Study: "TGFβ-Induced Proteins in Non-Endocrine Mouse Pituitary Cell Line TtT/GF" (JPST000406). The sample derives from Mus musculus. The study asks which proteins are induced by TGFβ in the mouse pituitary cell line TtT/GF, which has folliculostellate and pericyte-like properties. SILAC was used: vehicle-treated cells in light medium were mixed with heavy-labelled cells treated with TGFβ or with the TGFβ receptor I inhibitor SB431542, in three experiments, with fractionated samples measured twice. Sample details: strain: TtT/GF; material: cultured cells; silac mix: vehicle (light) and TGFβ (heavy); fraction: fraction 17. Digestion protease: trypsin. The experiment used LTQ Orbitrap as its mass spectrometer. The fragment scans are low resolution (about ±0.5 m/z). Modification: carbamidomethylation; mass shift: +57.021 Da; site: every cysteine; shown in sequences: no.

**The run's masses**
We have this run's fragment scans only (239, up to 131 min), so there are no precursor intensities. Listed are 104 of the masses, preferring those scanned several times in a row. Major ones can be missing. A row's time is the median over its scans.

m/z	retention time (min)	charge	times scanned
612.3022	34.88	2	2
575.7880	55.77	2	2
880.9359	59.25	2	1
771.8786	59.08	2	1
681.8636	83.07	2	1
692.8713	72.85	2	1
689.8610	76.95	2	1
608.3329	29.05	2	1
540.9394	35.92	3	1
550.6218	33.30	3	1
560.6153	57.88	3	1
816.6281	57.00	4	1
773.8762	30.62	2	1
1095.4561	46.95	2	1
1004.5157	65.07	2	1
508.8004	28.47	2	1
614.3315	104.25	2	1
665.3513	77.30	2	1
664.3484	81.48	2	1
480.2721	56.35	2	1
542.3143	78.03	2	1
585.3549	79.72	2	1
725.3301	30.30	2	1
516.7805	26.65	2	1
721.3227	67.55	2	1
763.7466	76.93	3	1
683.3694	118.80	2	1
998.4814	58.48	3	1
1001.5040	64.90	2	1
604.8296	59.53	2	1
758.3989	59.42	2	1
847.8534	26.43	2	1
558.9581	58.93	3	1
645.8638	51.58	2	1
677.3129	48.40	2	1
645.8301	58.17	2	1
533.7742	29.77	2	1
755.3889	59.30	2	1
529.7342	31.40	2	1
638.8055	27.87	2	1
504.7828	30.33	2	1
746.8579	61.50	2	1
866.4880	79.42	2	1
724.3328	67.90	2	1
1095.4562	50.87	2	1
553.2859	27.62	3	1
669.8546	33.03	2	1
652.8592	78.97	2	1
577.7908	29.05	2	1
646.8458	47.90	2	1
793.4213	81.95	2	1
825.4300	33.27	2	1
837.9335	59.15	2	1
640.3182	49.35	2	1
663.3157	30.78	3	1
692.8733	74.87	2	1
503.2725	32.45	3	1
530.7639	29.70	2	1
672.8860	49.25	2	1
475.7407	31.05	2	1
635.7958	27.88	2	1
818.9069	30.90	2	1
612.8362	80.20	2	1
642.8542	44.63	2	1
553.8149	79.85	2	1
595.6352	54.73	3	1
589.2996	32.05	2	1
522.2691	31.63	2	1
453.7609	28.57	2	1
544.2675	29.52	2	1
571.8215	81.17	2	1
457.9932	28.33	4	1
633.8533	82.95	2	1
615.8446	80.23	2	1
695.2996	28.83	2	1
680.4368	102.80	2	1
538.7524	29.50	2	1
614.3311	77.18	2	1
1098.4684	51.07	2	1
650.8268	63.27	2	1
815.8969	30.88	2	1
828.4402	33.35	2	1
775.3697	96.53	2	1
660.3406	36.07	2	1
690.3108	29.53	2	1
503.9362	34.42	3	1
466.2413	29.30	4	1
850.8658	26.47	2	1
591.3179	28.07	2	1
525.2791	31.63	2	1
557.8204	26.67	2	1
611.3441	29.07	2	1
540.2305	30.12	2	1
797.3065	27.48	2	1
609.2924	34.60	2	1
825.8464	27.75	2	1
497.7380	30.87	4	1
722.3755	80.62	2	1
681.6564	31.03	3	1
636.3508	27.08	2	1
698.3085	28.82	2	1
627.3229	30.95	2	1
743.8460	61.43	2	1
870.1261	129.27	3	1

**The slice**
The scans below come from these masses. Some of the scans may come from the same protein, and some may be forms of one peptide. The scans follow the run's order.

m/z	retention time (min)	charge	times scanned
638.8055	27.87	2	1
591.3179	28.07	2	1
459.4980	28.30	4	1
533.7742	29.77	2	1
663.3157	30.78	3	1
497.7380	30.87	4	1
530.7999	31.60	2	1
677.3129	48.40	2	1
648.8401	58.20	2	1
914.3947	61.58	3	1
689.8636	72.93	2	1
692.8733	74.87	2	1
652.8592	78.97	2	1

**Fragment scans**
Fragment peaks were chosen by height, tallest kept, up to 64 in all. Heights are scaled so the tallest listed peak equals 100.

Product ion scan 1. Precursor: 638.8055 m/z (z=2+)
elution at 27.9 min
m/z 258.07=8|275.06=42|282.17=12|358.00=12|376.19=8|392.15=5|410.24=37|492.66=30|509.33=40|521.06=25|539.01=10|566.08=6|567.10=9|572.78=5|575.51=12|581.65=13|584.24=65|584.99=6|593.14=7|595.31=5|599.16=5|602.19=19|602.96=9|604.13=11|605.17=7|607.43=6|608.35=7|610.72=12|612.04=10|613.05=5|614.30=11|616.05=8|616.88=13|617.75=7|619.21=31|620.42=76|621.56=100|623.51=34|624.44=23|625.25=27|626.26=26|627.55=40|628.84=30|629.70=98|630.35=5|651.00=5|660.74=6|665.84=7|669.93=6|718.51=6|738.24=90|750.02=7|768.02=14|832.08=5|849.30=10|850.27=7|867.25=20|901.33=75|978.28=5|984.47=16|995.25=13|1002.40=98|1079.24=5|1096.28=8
Candidate sequences:
#1 NCTYTQVQTR[+6.0201] [99%]
Source protein: Transcription elongation factor A protein 1 (Tcea1, P10711) (or a close relative)
Fragment matches:
m/z 258.07=8 "b2-17"|275.06=42 "b2"|282.17=12 "y2"|358.00=12 "b3-18"|376.19=8 "b3"|392.15=5 "y3-18"|410.24=37 "y3"|492.66=30 "none"|509.33=40 "y4"|521.06=25 "b4-18"|539.01=10 "b4"|566.08=6 "none"|567.10=9 "none"|572.78=5 "none"|575.51=12 "none"|581.65=13 "y9^2+"|584.24=65 "none"|584.99=6 "none"|593.14=7 "none"|595.31=5 "none"|599.16=5 "none"|602.19=19 "none"|602.96=9 "none"|604.13=11 "none"|605.17=7 "none"|607.43=6 "none"|608.35=7 "none"|610.72=12 "none"|612.04=10 "none"|613.05=5 "none"|614.30=11 "none"|616.05=8 "none"|616.88=13 "none"|617.75=7 "none"|619.21=31 "none"|620.42=76 "none"|621.56=100 "none"|623.51=34 "none"|624.44=23 "none"|625.25=27 "none"|626.26=26 "none"|627.55=40 "none"|628.84=30 "none"|629.70=98 "precursor-18^2+"|630.35=5 "none"|651.00=5 "none"|660.74=6 "none"|665.84=7 "none"|669.93=6 "none"|718.51=6 "none"|738.24=90 "y6"|750.02=7 "none"|768.02=14 "b6"|832.08=5 "none"|849.30=10 "b7-18"|850.27=7 "none"|867.25=20 "b7"|901.33=75 "y7"|978.28=5 "b8-17"|984.47=16 "y8-18"|995.25=13 "b8"|1002.40=98 "y8"|1079.24=5 "b9-17"|1096.28=8 "b9"

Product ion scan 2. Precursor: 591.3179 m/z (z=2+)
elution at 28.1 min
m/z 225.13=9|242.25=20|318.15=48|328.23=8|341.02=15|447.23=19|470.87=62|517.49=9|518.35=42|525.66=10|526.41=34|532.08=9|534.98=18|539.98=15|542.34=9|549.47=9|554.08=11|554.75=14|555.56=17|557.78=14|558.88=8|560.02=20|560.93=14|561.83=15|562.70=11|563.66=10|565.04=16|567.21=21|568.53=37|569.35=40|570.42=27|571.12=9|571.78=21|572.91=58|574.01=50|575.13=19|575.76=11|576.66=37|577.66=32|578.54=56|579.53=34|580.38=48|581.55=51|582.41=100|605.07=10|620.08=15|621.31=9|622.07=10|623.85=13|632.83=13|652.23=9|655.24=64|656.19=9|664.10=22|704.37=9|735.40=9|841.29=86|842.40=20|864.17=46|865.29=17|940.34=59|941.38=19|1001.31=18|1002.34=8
Candidate sequences:
#1 IQVWHAEHR[+6.0201] [99%]
Source protein: Ezrin (Ezr, P26040)
Fragment matches:
m/z 225.13=9 "b2-17"|242.25=20 "none"|318.15=48 "y2"|328.23=8 "y5^2+"|341.02=15 "b3"|447.23=19 "y3"|470.87=62 "y7^2+"|517.49=9 "none"|518.35=42 "y4"|525.66=10 "none"|526.41=34 "none"|532.08=9 "none"|534.98=18 "none"|539.98=15 "none"|542.34=9 "none"|549.47=9 "none"|554.08=11 "none"|554.75=14 "none"|555.56=17 "none"|557.78=14 "none"|558.88=8 "none"|560.02=20 "none"|560.93=14 "none"|561.83=15 "none"|562.70=11 "none"|563.66=10 "none"|565.04=16 "none"|567.21=21 "none"|568.53=37 "none"|569.35=40 "none"|570.42=27 "none"|571.12=9 "none"|571.78=21 "none"|572.91=58 "none"|574.01=50 "none"|575.13=19 "none"|575.76=11 "none"|576.66=37 "none"|577.66=32 "none"|578.54=56 "none"|579.53=34 "none"|580.38=48 "none"|581.55=51 "none"|582.41=100 "precursor-18^2+"|605.07=10 "none"|620.08=15 "none"|621.31=9 "none"|622.07=10 "none"|623.85=13 "none"|632.83=13 "none"|652.23=9 "none"|655.24=64 "y5"|656.19=9 "y5 isotope"|664.10=22 "b5"|704.37=9 "none"|735.40=9 "b6"|841.29=86 "y6"|842.40=20 "y6 isotope"|864.17=46 "b7"|865.29=17 "b7 isotope"|940.34=59 "y7"|941.38=19 "y7 isotope"|1001.31=18 "b8"|1002.34=8 "b8 isotope"

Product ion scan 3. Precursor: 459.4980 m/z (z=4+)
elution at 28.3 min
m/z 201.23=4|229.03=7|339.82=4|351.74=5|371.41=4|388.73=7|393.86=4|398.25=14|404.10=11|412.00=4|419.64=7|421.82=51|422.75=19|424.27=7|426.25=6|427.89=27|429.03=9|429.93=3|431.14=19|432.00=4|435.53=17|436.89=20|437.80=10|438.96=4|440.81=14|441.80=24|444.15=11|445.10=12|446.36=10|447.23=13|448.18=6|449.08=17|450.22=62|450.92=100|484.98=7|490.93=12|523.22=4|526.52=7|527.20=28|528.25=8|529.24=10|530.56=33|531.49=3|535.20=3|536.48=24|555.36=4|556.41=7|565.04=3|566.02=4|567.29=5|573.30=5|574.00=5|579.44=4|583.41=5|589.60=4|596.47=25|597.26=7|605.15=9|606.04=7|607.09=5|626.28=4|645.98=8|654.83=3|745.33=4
Candidate sequences:
#1 VEHGALVHHAGTVTCLK[+6.0201] [99%]
Source protein: p21-activated protein kinase-interacting protein 1 (Pak1ip1, Q9DCE5)
Fragment matches:
m/z 201.23=4 "none"|229.03=7 "b2"|339.82=4 "none"|351.74=5 "none"|371.41=4 "none"|388.73=7 "none"|393.86=4 "none"|398.25=14 "none"|404.10=11 "b12^3+"|412.00=4 "none"|419.64=7 "none"|421.82=51 "none"|422.75=19 "none"|424.27=7 "none"|426.25=6 "y3"|427.89=27 "none"|429.03=9 "none"|429.93=3 "none"|431.14=19 "none"|432.00=4 "none"|435.53=17 "none"|436.89=20 "none"|437.80=10 "none"|438.96=4 "none"|440.81=14 "none"|441.80=24 "none"|444.15=11 "none"|445.10=12 "none"|446.36=10 "none"|447.23=13 "none"|448.18=6 "none"|449.08=17 "none"|450.22=62 "none"|450.92=100 "none"|484.98=7 "none"|490.93=12 "b9^2+ or y14^3+"|523.22=4 "none"|526.52=7 "none"|527.20=28 "y4"|528.25=8 "y4 isotope"|529.24=10 "none"|530.56=33 "none"|531.49=3 "none"|535.20=3 "none"|536.48=24 "y15^3+"|555.36=4 "none"|556.41=7 "none"|565.04=3 "none"|566.02=4 "none"|567.29=5 "none"|573.30=5 "none"|574.00=5 "none"|579.44=4 "none"|583.41=5 "none"|589.60=4 "none"|596.47=25 "b12-18^2+"|597.26=7 "none"|605.15=9 "none"|606.04=7 "none"|607.09=5 "none"|626.28=4 "y5"|645.98=8 "b13-18^2+"|654.83=3 "none"|745.33=4 "none"

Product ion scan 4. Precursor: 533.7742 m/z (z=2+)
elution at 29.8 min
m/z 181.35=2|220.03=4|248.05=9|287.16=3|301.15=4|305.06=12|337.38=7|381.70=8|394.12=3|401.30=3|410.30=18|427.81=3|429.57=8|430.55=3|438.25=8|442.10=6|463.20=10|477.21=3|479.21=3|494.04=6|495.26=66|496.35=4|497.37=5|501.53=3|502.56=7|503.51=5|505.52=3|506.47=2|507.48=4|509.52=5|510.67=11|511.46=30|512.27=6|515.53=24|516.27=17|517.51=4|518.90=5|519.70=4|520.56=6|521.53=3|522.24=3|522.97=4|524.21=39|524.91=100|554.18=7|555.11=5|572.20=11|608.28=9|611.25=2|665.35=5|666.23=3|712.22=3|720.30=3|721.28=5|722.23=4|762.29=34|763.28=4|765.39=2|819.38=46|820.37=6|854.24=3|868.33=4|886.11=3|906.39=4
Candidate sequences:
#1 CSGPGLGTGVR[+6.0201] [99%]
Source protein: Filamin-C (Flnc, Q8VHX6)
Fragment matches:
m/z 181.35=2 "none"|220.03=4 "a2"|248.05=9 "b2"|287.16=3 "none"|301.15=4 "none"|305.06=12 "b3"|337.38=7 "none"|381.70=8 "y8^2+"|394.12=3 "none"|401.30=3 "none"|410.30=18 "y9^2+"|427.81=3 "none"|429.57=8 "none"|430.55=3 "none"|438.25=8 "y4"|442.10=6 "none"|463.20=10 "none"|477.21=3 "y5-18"|479.21=3 "none"|494.04=6 "none"|495.26=66 "y5"|496.35=4 "y5 isotope"|497.37=5 "none"|501.53=3 "none"|502.56=7 "none"|503.51=5 "none"|505.52=3 "none"|506.47=2 "none"|507.48=4 "none"|509.52=5 "none"|510.67=11 "none"|511.46=30 "none"|512.27=6 "none"|515.53=24 "none"|516.27=17 "none"|517.51=4 "none"|518.90=5 "none"|519.70=4 "none"|520.56=6 "none"|521.53=3 "none"|522.24=3 "none"|522.97=4 "none"|524.21=39 "none"|524.91=100 "precursor-18^2+"|554.18=7 "b6-18"|555.11=5 "none"|572.20=11 "b6"|608.28=9 "y6"|611.25=2 "b7-18"|665.35=5 "y7"|666.23=3 "none"|712.22=3 "b8-18"|720.30=3 "none"|721.28=5 "none"|722.23=4 "none"|762.29=34 "y8"|763.28=4 "y8 isotope"|765.39=2 "none"|819.38=46 "y9"|820.37=6 "y9 isotope"|854.24=3 "none"|868.33=4 "b10-18"|886.11=3 "none"|906.39=4 "y10"

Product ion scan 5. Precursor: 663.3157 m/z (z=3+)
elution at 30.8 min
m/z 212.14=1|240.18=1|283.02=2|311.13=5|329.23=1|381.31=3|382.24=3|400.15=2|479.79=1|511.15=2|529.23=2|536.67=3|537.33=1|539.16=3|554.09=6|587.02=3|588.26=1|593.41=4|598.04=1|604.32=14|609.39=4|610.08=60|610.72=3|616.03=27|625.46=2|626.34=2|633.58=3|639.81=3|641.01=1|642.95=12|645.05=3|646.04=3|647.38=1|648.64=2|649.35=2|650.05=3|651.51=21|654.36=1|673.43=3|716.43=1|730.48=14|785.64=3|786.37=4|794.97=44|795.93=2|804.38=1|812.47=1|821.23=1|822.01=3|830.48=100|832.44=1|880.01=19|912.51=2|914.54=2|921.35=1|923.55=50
Candidate sequences:
#1 AASVAENCINYQQGTPHK [99%]
Source protein: Latexin (Lxn, P70202)
Fragment matches:
m/z 212.14=1 "none"|240.18=1 "none"|283.02=2 "none"|311.13=5 "none"|329.23=1 "none"|381.31=3 "none"|382.24=3 "none"|400.15=2 "none"|479.79=1 "none"|511.15=2 "none"|529.23=2 "none"|536.67=3 "y9^2+"|537.33=1 "none"|539.16=3 "y5"|554.09=6 "none"|587.02=3 "none"|588.26=1 "none"|593.41=4 "none"|598.04=1 "none"|604.32=14 "none"|609.39=4 "none"|610.08=60 "none"|610.72=3 "none"|616.03=27 "y16^3+"|625.46=2 "none"|626.34=2 "none"|633.58=3 "none"|639.81=3 "none"|641.01=1 "none"|642.95=12 "b7"|645.05=3 "none"|646.04=3 "none"|647.38=1 "none"|648.64=2 "none"|649.35=2 "none"|650.05=3 "y6-17"|651.51=21 "none"|654.36=1 "none"|673.43=3 "none"|716.43=1 "none"|730.48=14 "y12^2+"|785.64=3 "y13-18^2+"|786.37=4 "none"|794.97=44 "y7 or y13^2+"|795.93=2 "none"|804.38=1 "none"|812.47=1 "none"|821.23=1 "none"|822.01=3 "none"|830.48=100 "y14^2+"|832.44=1 "none"|880.01=19 "y15^2+"|912.51=2 "none"|914.54=2 "none"|921.35=1 "none"|923.55=50 "y16^2+"

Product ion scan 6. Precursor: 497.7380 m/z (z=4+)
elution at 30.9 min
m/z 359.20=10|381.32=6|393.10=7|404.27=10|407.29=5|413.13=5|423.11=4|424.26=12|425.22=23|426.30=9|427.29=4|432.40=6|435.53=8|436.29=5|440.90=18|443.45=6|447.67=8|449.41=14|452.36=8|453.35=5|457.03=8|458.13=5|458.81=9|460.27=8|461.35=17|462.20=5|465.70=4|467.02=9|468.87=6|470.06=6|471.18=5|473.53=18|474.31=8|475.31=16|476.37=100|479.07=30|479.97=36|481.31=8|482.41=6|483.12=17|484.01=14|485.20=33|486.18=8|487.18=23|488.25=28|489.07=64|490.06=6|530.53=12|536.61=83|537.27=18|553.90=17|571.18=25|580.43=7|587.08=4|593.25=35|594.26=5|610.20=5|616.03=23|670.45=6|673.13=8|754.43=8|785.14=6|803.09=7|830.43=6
Candidate sequences:
#1 AASVAENCINYQQGTPHK [98%]
Source protein: Latexin (Lxn, P70202)
Fragment matches:
m/z 359.20=10 "none"|381.32=6 "y3"|393.10=7 "none"|404.27=10 "none"|407.29=5 "none"|413.13=5 "none"|423.11=4 "none"|424.26=12 "none"|425.22=23 "none"|426.30=9 "none"|427.29=4 "none"|432.40=6 "none"|435.53=8 "none"|436.29=5 "none"|440.90=18 "none"|443.45=6 "none"|447.67=8 "none"|449.41=14 "none"|452.36=8 "none"|453.35=5 "none"|457.03=8 "none"|458.13=5 "none"|458.81=9 "b9^2+"|460.27=8 "none"|461.35=17 "none"|462.20=5 "none"|465.70=4 "none"|467.02=9 "none"|468.87=6 "none"|470.06=6 "none"|471.18=5 "none"|473.53=18 "none"|474.31=8 "none"|475.31=16 "none"|476.37=100 "none"|479.07=30 "none"|479.97=36 "y8^2+"|481.31=8 "none"|482.41=6 "none"|483.12=17 "none"|484.01=14 "none"|485.20=33 "none"|486.18=8 "none"|487.18=23 "none"|488.25=28 "none"|489.07=64 "none"|490.06=6 "none"|530.53=12 "y13^3+"|536.61=83 "y9^2+"|537.27=18 "none"|553.90=17 "none"|571.18=25 "none"|580.43=7 "none"|587.08=4 "none"|593.25=35 "y10^2+"|594.26=5 "none"|610.20=5 "none"|616.03=23 "none"|670.45=6 "none"|673.13=8 "none"|754.43=8 "none"|785.14=6 "none"|803.09=7 "none"|830.43=6 "y14^2+"

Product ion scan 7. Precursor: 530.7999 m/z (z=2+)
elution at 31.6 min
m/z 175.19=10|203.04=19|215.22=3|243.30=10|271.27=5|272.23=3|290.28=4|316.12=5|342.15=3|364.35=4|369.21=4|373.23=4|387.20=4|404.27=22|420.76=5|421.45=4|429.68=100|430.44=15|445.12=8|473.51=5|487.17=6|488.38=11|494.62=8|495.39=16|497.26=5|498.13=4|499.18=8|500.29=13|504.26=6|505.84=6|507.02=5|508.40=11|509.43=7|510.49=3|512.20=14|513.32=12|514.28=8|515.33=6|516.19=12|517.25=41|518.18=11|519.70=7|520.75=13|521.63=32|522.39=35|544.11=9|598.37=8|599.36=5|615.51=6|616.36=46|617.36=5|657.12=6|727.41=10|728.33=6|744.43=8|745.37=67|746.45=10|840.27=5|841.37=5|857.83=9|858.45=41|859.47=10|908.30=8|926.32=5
Candidate sequences:
#1 AMIEVINHK[+6.0201] [99%]
Source protein: Tripeptidyl-peptidase 2 (Tpp2, Q64514)
Fragment matches:
m/z 175.19=10 "none"|203.04=19 "b2"|215.22=3 "none"|243.30=10 "none"|271.27=5 "none"|272.23=3 "none"|290.28=4 "y2"|316.12=5 "b3"|342.15=3 "none"|364.35=4 "none"|369.21=4 "none"|373.23=4 "y6^2+"|387.20=4 "y3-17"|404.27=22 "y3"|420.76=5 "none"|421.45=4 "none"|429.68=100 "y7^2+"|430.44=15 "none"|445.12=8 "b4"|473.51=5 "none"|487.17=6 "none"|488.38=11 "none"|494.62=8 "none"|495.39=16 "y8^2+"|497.26=5 "none"|498.13=4 "none"|499.18=8 "none"|500.29=13 "y4-17"|504.26=6 "none"|505.84=6 "none"|507.02=5 "none"|508.40=11 "none"|509.43=7 "none"|510.49=3 "none"|512.20=14 "none"|513.32=12 "none"|514.28=8 "none"|515.33=6 "none"|516.19=12 "a5"|517.25=41 "y4"|518.18=11 "y4 isotope"|519.70=7 "none"|520.75=13 "none"|521.63=32 "precursor-18^2+"|522.39=35 "none"|544.11=9 "b5"|598.37=8 "y5-18"|599.36=5 "none"|615.51=6 "none"|616.36=46 "y5"|617.36=5 "y5 isotope"|657.12=6 "none"|727.41=10 "y6-18"|728.33=6 "none"|744.43=8 "none"|745.37=67 "y6"|746.45=10 "y6 isotope"|840.27=5 "none"|841.37=5 "y7-17"|857.83=9 "none"|858.45=41 "y7"|859.47=10 "y7 isotope"|908.30=8 "b8"|926.32=5 "none"

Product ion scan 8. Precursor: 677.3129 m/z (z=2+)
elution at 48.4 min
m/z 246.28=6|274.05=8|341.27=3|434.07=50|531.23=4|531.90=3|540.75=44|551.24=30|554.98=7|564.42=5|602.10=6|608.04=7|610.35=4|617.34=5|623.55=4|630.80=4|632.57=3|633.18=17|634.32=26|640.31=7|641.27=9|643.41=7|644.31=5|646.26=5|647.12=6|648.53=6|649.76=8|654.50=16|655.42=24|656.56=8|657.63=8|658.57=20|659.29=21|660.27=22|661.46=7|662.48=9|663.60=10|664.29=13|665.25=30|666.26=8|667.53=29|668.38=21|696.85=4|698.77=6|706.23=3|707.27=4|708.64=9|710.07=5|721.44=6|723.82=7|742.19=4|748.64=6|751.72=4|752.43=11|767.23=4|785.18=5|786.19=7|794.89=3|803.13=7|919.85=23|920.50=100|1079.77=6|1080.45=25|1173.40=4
Candidate sequences:
#1 CLCPASNPLCR[+6.0201] [99%]
Source protein: EGF-containing fibulin-like extracellular matrix protein 2 (Efemp2, Q9WVJ9)
Fragment matches:
m/z 246.28=6 "none"|274.05=8 "b2"|341.27=3 "none"|434.07=50 "b3"|531.23=4 "b4"|531.90=3 "none"|540.75=44 "y9^2+"|551.24=30 "y4"|554.98=7 "none"|564.42=5 "none"|602.10=6 "b5"|608.04=7 "none"|610.35=4 "none"|617.34=5 "none"|623.55=4 "none"|630.80=4 "none"|632.57=3 "none"|633.18=17 "none"|634.32=26 "none"|640.31=7 "none"|641.27=9 "none"|643.41=7 "none"|644.31=5 "none"|646.26=5 "none"|647.12=6 "none"|648.53=6 "none"|649.76=8 "none"|654.50=16 "none"|655.42=24 "none"|656.56=8 "none"|657.63=8 "none"|658.57=20 "none"|659.29=21 "none"|660.27=22 "none"|661.46=7 "none"|662.48=9 "none"|663.60=10 "none"|664.29=13 "none"|665.25=30 "y5"|666.26=8 "y5 isotope"|667.53=29 "none"|668.38=21 "none"|696.85=4 "none"|698.77=6 "none"|706.23=3 "none"|707.27=4 "none"|708.64=9 "none"|710.07=5 "none"|721.44=6 "none"|723.82=7 "none"|742.19=4 "none"|748.64=6 "none"|751.72=4 "none"|752.43=11 "y6"|767.23=4 "none"|785.18=5 "b7-18"|786.19=7 "b7-17"|794.89=3 "none"|803.13=7 "b7"|919.85=23 "none"|920.50=100 "y8"|1079.77=6 "none"|1080.45=25 "y9"|1173.40=4 "b10"

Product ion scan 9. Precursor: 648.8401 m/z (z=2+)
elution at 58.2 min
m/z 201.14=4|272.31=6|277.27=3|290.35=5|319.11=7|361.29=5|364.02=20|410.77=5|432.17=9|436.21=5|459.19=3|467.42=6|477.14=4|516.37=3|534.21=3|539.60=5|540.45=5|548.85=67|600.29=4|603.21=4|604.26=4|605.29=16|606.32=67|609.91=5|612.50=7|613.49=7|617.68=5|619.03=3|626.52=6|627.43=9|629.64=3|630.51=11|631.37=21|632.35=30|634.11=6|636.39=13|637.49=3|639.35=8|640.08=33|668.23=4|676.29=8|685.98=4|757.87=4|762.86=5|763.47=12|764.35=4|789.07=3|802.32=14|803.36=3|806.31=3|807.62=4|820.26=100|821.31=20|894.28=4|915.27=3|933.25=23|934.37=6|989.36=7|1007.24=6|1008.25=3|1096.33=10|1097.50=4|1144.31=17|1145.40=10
Candidate sequences:
#1 AEYLGSCLLHK[+6.0201] [99%]
Source protein: Long-chain-fatty-acid--CoA ligase 5 (Acsl5, Q8JZR0)
Fragment matches:
m/z 201.14=4 "none"|272.31=6 "none"|277.27=3 "none"|290.35=5 "none"|319.11=7 "none"|361.29=5 "none"|364.02=20 "b3"|410.77=5 "none"|432.17=9 "none"|436.21=5 "none"|459.19=3 "b4-18"|467.42=6 "none"|477.14=4 "b4"|516.37=3 "y4"|534.21=3 "b5"|539.60=5 "none"|540.45=5 "none"|548.85=67 "y9^2+"|600.29=4 "none"|603.21=4 "b6-18"|604.26=4 "none"|605.29=16 "none"|606.32=67 "none"|609.91=5 "none"|612.50=7 "none"|613.49=7 "none"|617.68=5 "none"|619.03=3 "none"|626.52=6 "none"|627.43=9 "none"|629.64=3 "none"|630.51=11 "none"|631.37=21 "none"|632.35=30 "none"|634.11=6 "none"|636.39=13 "none"|637.49=3 "none"|639.35=8 "none"|640.08=33 "precursor-18^2+"|668.23=4 "none"|676.29=8 "y5"|685.98=4 "none"|757.87=4 "none"|762.86=5 "none"|763.47=12 "y6"|764.35=4 "y6 isotope"|789.07=3 "none"|802.32=14 "y7-18"|803.36=3 "none"|806.31=3 "none"|807.62=4 "none"|820.26=100 "y7"|821.31=20 "y7 isotope"|894.28=4 "b8"|915.27=3 "y8-18"|933.25=23 "y8"|934.37=6 "y8 isotope"|989.36=7 "b9-18"|1007.24=6 "b9"|1008.25=3 "b9 isotope"|1096.33=10 "y9"|1097.50=4 "y9 isotope"|1144.31=17 "b10"|1145.40=10 "b10 isotope"

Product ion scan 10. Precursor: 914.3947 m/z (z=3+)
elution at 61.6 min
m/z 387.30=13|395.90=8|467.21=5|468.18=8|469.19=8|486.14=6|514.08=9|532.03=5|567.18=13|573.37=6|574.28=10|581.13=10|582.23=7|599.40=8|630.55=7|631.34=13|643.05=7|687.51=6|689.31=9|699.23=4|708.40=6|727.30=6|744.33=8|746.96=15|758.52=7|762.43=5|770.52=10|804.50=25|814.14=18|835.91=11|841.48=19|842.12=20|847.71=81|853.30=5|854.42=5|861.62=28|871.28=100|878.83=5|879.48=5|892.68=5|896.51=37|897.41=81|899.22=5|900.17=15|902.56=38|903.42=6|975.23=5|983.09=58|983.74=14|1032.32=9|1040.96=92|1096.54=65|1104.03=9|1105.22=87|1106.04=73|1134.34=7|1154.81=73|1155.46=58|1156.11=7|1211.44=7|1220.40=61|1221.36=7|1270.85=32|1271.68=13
Candidate sequences:
#1 AAGAAGGGGGEGGGGGGGAANPAGGDSAVAGDEER [60%]
Source protein: Potassium voltage-gated channel subfamily KQT member 3 (Kcnq3, Q8K3F6), if the peptide is right
Fragment matches:
m/z 387.30=13 "none"|395.90=8 "none"|467.21=5 "y9^2+"|468.18=8 "none"|469.19=8 "none"|486.14=6 "none"|514.08=9 "none"|532.03=5 "none"|567.18=13 "none"|573.37=6 "none"|574.28=10 "none"|581.13=10 "none"|582.23=7 "none"|599.40=8 "none"|630.55=7 "none"|631.34=13 "none"|643.05=7 "none"|687.51=6 "none"|689.31=9 "none"|699.23=4 "none"|708.40=6 "none"|727.30=6 "none"|744.33=8 "none"|746.96=15 "none"|758.52=7 "none"|762.43=5 "none"|770.52=10 "none"|804.50=25 "none"|814.14=18 "none"|835.91=11 "none"|841.48=19 "none"|842.12=20 "none"|847.71=81 "b25^2+"|853.30=5 "none"|854.42=5 "none"|861.62=28 "none"|871.28=100 "none"|878.83=5 "none"|879.48=5 "y20^2+"|892.68=5 "none"|896.51=37 "none"|897.41=81 "none"|899.22=5 "none"|900.17=15 "none"|902.56=38 "none"|903.42=6 "none"|975.23=5 "none"|983.09=58 "none"|983.74=14 "b28^2+"|1032.32=9 "none"|1040.96=92 "none"|1096.54=65 "none"|1104.03=9 "none"|1105.22=87 "y11"|1106.04=73 "y11 isotope"|1134.34=7 "none"|1154.81=73 "b32^2+"|1155.46=58 "none"|1156.11=7 "none"|1211.44=7 "none"|1220.40=61 "none"|1221.36=7 "none"|1270.85=32 "none"|1271.68=13 "none"

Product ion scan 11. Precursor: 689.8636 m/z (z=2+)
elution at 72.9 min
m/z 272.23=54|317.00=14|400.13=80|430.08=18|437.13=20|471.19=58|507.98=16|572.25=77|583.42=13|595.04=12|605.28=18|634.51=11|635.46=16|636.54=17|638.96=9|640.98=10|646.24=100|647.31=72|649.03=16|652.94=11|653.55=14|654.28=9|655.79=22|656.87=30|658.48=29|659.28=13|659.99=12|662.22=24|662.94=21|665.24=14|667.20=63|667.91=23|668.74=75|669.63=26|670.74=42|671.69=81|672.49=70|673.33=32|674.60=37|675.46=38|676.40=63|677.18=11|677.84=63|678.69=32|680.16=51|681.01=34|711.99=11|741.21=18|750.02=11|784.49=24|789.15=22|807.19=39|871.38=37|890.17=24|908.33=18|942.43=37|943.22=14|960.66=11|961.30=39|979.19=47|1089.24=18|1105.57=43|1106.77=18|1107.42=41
Candidate sequences:
#1 CLYASVLTAQPR [99%]
Source protein: Elongation factor 2 (Eef2, P58252)
Fragment matches:
m/z 272.23=54 "y2"|317.00=14 "none"|400.13=80 "y3"|430.08=18 "none"|437.13=20 "b3"|471.19=58 "y4"|507.98=16 "b4"|572.25=77 "y5"|583.42=13 "none"|595.04=12 "b5"|605.28=18 "none"|634.51=11 "none"|635.46=16 "none"|636.54=17 "none"|638.96=9 "none"|640.98=10 "none"|646.24=100 "none"|647.31=72 "none"|649.03=16 "none"|652.94=11 "none"|653.55=14 "none"|654.28=9 "none"|655.79=22 "none"|656.87=30 "none"|658.48=29 "none"|659.28=13 "none"|659.99=12 "none"|662.22=24 "none"|662.94=21 "none"|665.24=14 "none"|667.20=63 "none"|667.91=23 "none"|668.74=75 "none"|669.63=26 "none"|670.74=42 "none"|671.69=81 "none"|672.49=70 "none"|673.33=32 "none"|674.60=37 "none"|675.46=38 "none"|676.40=63 "none"|677.18=11 "none"|677.84=63 "none"|678.69=32 "none"|680.16=51 "none"|681.01=34 "none"|711.99=11 "none"|741.21=18 "none"|750.02=11 "none"|784.49=24 "y7"|789.15=22 "none"|807.19=39 "b7"|871.38=37 "y8"|890.17=24 "none"|908.33=18 "b8"|942.43=37 "y9"|943.22=14 "none"|960.66=11 "none"|961.30=39 "none"|979.19=47 "none"|1089.24=18 "none"|1105.57=43 "y10"|1106.77=18 "none"|1107.42=41 "b10"

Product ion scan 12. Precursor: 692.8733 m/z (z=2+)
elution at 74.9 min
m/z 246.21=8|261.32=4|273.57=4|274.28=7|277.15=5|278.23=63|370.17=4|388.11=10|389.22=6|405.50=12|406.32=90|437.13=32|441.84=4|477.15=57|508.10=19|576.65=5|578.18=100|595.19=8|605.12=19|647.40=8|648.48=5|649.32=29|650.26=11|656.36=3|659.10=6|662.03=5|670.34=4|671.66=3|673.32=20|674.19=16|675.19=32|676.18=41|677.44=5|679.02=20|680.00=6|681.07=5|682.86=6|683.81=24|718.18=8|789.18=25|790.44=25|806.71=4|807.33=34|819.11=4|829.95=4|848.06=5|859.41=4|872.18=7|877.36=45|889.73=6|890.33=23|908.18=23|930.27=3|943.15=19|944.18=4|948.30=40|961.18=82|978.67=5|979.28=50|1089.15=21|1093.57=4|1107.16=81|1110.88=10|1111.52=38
Relative to scan 11, this peptide measures about 6.02 Da heavier. Shared peaks include scan 11's b3, b4, b5, b7 and b8. Moved by the same mass: scan 11's y2 to 278.23, y3 to 406.32, y4 to 477.15, y5 to 578.18, y7 to 790.44.
Candidate sequences:
#1 CLYASVLTAQPR[+6.0201] [99%]
Source protein: Elongation factor 2 (Eef2, P58252)
Fragment matches:
m/z 246.21=8 "none"|261.32=4 "none"|273.57=4 "none"|274.28=7 "none"|277.15=5 "none"|278.23=63 "y2"|370.17=4 "none"|388.11=10 "y3-18"|389.22=6 "none"|405.50=12 "none"|406.32=90 "y3"|437.13=32 "b3"|441.84=4 "none"|477.15=57 "y4"|508.10=19 "b4"|576.65=5 "none"|578.18=100 "y5"|595.19=8 "b5"|605.12=19 "none"|647.40=8 "none"|648.48=5 "none"|649.32=29 "none"|650.26=11 "none"|656.36=3 "none"|659.10=6 "none"|662.03=5 "none"|670.34=4 "none"|671.66=3 "none"|673.32=20 "y6-18"|674.19=16 "none"|675.19=32 "none"|676.18=41 "b6-18"|677.44=5 "none"|679.02=20 "none"|680.00=6 "none"|681.07=5 "none"|682.86=6 "none"|683.81=24 "precursor-18^2+"|718.18=8 "none"|789.18=25 "b7-18"|790.44=25 "y7"|806.71=4 "none"|807.33=34 "b7"|819.11=4 "none"|829.95=4 "none"|848.06=5 "none"|859.41=4 "y8-18"|872.18=7 "none"|877.36=45 "y8"|889.73=6 "none"|890.33=23 "b8-18"|908.18=23 "b8"|930.27=3 "none"|943.15=19 "none"|944.18=4 "none"|948.30=40 "y9"|961.18=82 "none"|978.67=5 "none"|979.28=50 "b9"|1089.15=21 "none"|1093.57=4 "y10-18"|1107.16=81 "none"|1110.88=10 "none"|1111.52=38 "y10"

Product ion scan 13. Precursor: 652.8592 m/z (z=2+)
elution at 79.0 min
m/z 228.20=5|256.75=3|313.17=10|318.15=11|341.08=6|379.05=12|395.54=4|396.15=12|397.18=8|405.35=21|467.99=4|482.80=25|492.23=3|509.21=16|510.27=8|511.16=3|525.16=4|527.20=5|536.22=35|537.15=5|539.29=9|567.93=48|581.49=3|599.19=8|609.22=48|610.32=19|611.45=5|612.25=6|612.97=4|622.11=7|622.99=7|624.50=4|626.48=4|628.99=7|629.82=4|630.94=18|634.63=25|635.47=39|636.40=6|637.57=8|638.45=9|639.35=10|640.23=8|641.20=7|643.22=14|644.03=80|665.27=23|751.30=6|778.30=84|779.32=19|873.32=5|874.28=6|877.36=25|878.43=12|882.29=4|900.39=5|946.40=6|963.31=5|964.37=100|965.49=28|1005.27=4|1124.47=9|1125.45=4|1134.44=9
Candidate sequences:
#1 GLGISVLEMSHR[+6.0201] [99%]
Source protein: Phosphoserine aminotransferase (Psat1, Q99K85)
Fragment matches:
m/z 228.20=5 "b3"|256.75=3 "none"|313.17=10 "a4"|318.15=11 "y2"|341.08=6 "b4"|379.05=12 "none"|395.54=4 "none"|396.15=12 "none"|397.18=8 "none"|405.35=21 "y3"|467.99=4 "none"|482.80=25 "y8^2+"|492.23=3 "none"|509.21=16 "b6-18"|510.27=8 "none"|511.16=3 "none"|525.16=4 "none"|527.20=5 "b6"|536.22=35 "y4"|537.15=5 "y4 isotope"|539.29=9 "y9^2+"|567.93=48 "y10^2+"|581.49=3 "none"|599.19=8 "none"|609.22=48 "none"|610.32=19 "none"|611.45=5 "none"|612.25=6 "none"|612.97=4 "none"|622.11=7 "none"|622.99=7 "none"|624.50=4 "y11^2+"|626.48=4 "none"|628.99=7 "none"|629.82=4 "none"|630.94=18 "none"|634.63=25 "none"|635.47=39 "none"|636.40=6 "none"|637.57=8 "none"|638.45=9 "none"|639.35=10 "none"|640.23=8 "none"|641.20=7 "none"|643.22=14 "none"|644.03=80 "precursor-18^2+"|665.27=23 "y5"|751.30=6 "b8-18"|778.30=84 "y6"|779.32=19 "y6 isotope"|873.32=5 "none"|874.28=6 "none"|877.36=25 "y7"|878.43=12 "y7 isotope"|882.29=4 "b9-18"|900.39=5 "b9"|946.40=6 "y8-18"|963.31=5 "none"|964.37=100 "y8"|965.49=28 "y8 isotope"|1005.27=4 "none"|1124.47=9 "b11"|1125.45=4 "b11 isotope"|1134.44=9 "y10"

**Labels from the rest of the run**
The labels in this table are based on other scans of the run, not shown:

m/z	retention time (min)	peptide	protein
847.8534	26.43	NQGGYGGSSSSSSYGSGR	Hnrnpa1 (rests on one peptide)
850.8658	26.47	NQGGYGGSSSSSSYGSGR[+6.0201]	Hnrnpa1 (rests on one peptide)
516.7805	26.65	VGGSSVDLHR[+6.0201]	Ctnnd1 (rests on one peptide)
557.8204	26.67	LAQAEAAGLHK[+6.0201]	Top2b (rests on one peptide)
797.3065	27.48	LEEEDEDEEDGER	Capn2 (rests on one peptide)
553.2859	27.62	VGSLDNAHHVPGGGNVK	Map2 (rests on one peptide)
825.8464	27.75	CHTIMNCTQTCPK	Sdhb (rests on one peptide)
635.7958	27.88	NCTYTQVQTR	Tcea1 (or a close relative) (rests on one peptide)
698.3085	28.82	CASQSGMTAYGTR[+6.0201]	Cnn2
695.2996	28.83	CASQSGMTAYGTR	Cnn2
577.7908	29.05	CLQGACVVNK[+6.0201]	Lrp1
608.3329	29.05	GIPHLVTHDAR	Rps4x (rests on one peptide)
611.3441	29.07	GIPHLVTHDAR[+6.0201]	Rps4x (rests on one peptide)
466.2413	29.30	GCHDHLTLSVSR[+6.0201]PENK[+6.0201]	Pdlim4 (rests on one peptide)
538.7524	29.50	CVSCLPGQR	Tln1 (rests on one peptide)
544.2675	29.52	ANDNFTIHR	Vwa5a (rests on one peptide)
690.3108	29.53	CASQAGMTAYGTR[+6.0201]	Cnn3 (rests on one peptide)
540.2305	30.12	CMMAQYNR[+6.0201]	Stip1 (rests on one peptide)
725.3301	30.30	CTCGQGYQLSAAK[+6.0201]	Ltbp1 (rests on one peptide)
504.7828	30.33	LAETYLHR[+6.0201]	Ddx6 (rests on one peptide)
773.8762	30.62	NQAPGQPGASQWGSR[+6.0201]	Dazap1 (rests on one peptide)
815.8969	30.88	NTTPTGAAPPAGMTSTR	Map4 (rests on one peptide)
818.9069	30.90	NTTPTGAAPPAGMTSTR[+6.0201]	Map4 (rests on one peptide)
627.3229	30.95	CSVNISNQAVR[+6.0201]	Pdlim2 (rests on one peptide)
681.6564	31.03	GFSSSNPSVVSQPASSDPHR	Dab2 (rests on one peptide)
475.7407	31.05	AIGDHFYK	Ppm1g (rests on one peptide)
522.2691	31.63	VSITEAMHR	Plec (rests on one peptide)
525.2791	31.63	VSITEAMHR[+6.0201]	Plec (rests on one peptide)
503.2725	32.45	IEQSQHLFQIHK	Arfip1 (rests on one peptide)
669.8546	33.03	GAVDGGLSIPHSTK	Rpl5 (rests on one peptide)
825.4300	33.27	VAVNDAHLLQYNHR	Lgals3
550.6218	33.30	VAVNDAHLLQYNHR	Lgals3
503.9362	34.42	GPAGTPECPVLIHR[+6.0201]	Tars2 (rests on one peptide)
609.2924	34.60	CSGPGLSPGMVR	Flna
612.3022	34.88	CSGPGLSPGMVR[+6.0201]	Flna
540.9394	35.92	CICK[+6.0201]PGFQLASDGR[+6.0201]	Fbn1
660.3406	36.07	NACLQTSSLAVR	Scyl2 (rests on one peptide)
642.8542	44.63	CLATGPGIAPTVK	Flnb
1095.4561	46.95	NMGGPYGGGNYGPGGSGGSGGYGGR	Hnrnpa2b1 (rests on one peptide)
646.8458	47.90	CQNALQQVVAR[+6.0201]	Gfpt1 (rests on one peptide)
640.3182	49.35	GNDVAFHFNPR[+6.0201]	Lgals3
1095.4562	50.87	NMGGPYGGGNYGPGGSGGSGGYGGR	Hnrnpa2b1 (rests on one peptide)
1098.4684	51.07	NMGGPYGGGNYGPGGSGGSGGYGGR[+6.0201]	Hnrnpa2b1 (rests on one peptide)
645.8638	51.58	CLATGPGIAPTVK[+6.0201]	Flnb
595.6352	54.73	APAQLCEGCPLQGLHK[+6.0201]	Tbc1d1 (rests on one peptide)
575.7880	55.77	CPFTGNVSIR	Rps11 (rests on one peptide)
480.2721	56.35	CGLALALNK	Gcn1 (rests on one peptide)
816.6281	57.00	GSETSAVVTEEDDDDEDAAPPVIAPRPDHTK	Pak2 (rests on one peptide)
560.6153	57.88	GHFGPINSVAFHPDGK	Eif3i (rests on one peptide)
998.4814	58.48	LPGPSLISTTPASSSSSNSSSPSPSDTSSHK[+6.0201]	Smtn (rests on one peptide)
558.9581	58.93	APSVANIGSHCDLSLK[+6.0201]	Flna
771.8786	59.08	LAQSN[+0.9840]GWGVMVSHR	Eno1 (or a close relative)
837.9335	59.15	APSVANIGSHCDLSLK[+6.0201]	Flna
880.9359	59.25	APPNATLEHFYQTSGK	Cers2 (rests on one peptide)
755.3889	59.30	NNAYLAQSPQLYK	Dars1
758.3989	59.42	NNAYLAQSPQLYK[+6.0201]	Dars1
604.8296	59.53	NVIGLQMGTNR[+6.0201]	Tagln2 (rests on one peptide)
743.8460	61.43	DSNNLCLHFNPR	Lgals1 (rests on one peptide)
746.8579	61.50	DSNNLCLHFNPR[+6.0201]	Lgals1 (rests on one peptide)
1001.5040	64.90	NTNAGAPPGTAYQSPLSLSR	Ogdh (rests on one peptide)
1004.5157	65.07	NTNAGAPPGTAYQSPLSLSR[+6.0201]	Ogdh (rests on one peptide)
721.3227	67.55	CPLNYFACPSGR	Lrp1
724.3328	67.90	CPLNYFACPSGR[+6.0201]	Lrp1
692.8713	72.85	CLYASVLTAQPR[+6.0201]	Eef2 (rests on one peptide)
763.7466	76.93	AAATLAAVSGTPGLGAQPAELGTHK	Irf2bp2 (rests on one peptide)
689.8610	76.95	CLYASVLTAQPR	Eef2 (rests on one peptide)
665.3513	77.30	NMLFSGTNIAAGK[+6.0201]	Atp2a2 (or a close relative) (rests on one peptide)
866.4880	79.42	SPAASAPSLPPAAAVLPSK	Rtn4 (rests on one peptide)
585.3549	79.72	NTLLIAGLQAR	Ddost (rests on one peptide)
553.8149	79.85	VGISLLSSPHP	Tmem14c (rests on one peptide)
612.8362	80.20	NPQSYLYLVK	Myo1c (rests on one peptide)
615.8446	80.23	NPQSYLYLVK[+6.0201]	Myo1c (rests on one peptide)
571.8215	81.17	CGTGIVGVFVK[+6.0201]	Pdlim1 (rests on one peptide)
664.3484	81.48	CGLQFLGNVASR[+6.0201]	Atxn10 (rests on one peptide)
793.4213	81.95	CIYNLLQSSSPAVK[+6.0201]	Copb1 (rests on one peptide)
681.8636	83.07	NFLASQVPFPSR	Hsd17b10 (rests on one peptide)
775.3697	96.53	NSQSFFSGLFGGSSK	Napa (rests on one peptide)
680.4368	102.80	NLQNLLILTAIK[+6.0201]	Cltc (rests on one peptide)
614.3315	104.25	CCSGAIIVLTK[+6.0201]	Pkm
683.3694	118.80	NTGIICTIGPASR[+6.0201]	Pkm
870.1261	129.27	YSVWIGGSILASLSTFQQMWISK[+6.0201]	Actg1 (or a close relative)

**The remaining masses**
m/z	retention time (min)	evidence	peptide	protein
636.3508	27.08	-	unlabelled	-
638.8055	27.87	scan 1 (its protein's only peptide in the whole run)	NCTYTQVQTR[+6.0201]	Tcea1 (or a close relative) (rests on one peptide)
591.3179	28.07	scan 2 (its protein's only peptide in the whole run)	IQVWHAEHR[+6.0201]	Ezr (rests on one peptide)
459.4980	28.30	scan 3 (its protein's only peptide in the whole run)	VEHGALVHHAGTVTCLK[+6.0201]	Pak1ip1 (rests on one peptide)
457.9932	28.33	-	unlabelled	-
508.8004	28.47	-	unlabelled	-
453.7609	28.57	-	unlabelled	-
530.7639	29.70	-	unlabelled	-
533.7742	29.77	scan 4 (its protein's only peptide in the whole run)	CSGPGLGTGVR[+6.0201]	Flnc (rests on one peptide)
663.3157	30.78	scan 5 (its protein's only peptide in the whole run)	AASVAENCINYQQGTPHK	Lxn (rests on one peptide)
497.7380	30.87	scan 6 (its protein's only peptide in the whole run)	AASVAENCINYQQGTPHK	Lxn (rests on one peptide)
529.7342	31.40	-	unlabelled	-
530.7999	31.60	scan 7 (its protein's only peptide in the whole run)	AMIEVINHK[+6.0201]	Tpp2 (rests on one peptide)
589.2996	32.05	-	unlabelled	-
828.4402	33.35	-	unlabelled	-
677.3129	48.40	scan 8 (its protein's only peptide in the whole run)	CLCPASNPLCR[+6.0201]	Efemp2 (rests on one peptide)
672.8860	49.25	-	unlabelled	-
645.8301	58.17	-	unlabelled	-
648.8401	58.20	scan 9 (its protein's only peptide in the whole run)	AEYLGSCLLHK[+6.0201]	Acsl5 (rests on one peptide)
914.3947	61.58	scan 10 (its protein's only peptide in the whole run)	AAGAAGGGGGEGGGGGGGAANPAGGDSAVAGDEER (uncertain)	Kcnq3, if the peptide is right (rests on one peptide)
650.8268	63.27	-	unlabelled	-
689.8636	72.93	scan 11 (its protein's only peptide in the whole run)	CLYASVLTAQPR	Eef2 (rests on one peptide)
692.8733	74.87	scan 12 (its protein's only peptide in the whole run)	CLYASVLTAQPR[+6.0201]	Eef2 (rests on one peptide)
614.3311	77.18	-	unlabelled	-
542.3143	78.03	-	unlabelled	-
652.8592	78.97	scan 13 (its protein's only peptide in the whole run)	GLGISVLEMSHR[+6.0201]	Psat1 (rests on one peptide)
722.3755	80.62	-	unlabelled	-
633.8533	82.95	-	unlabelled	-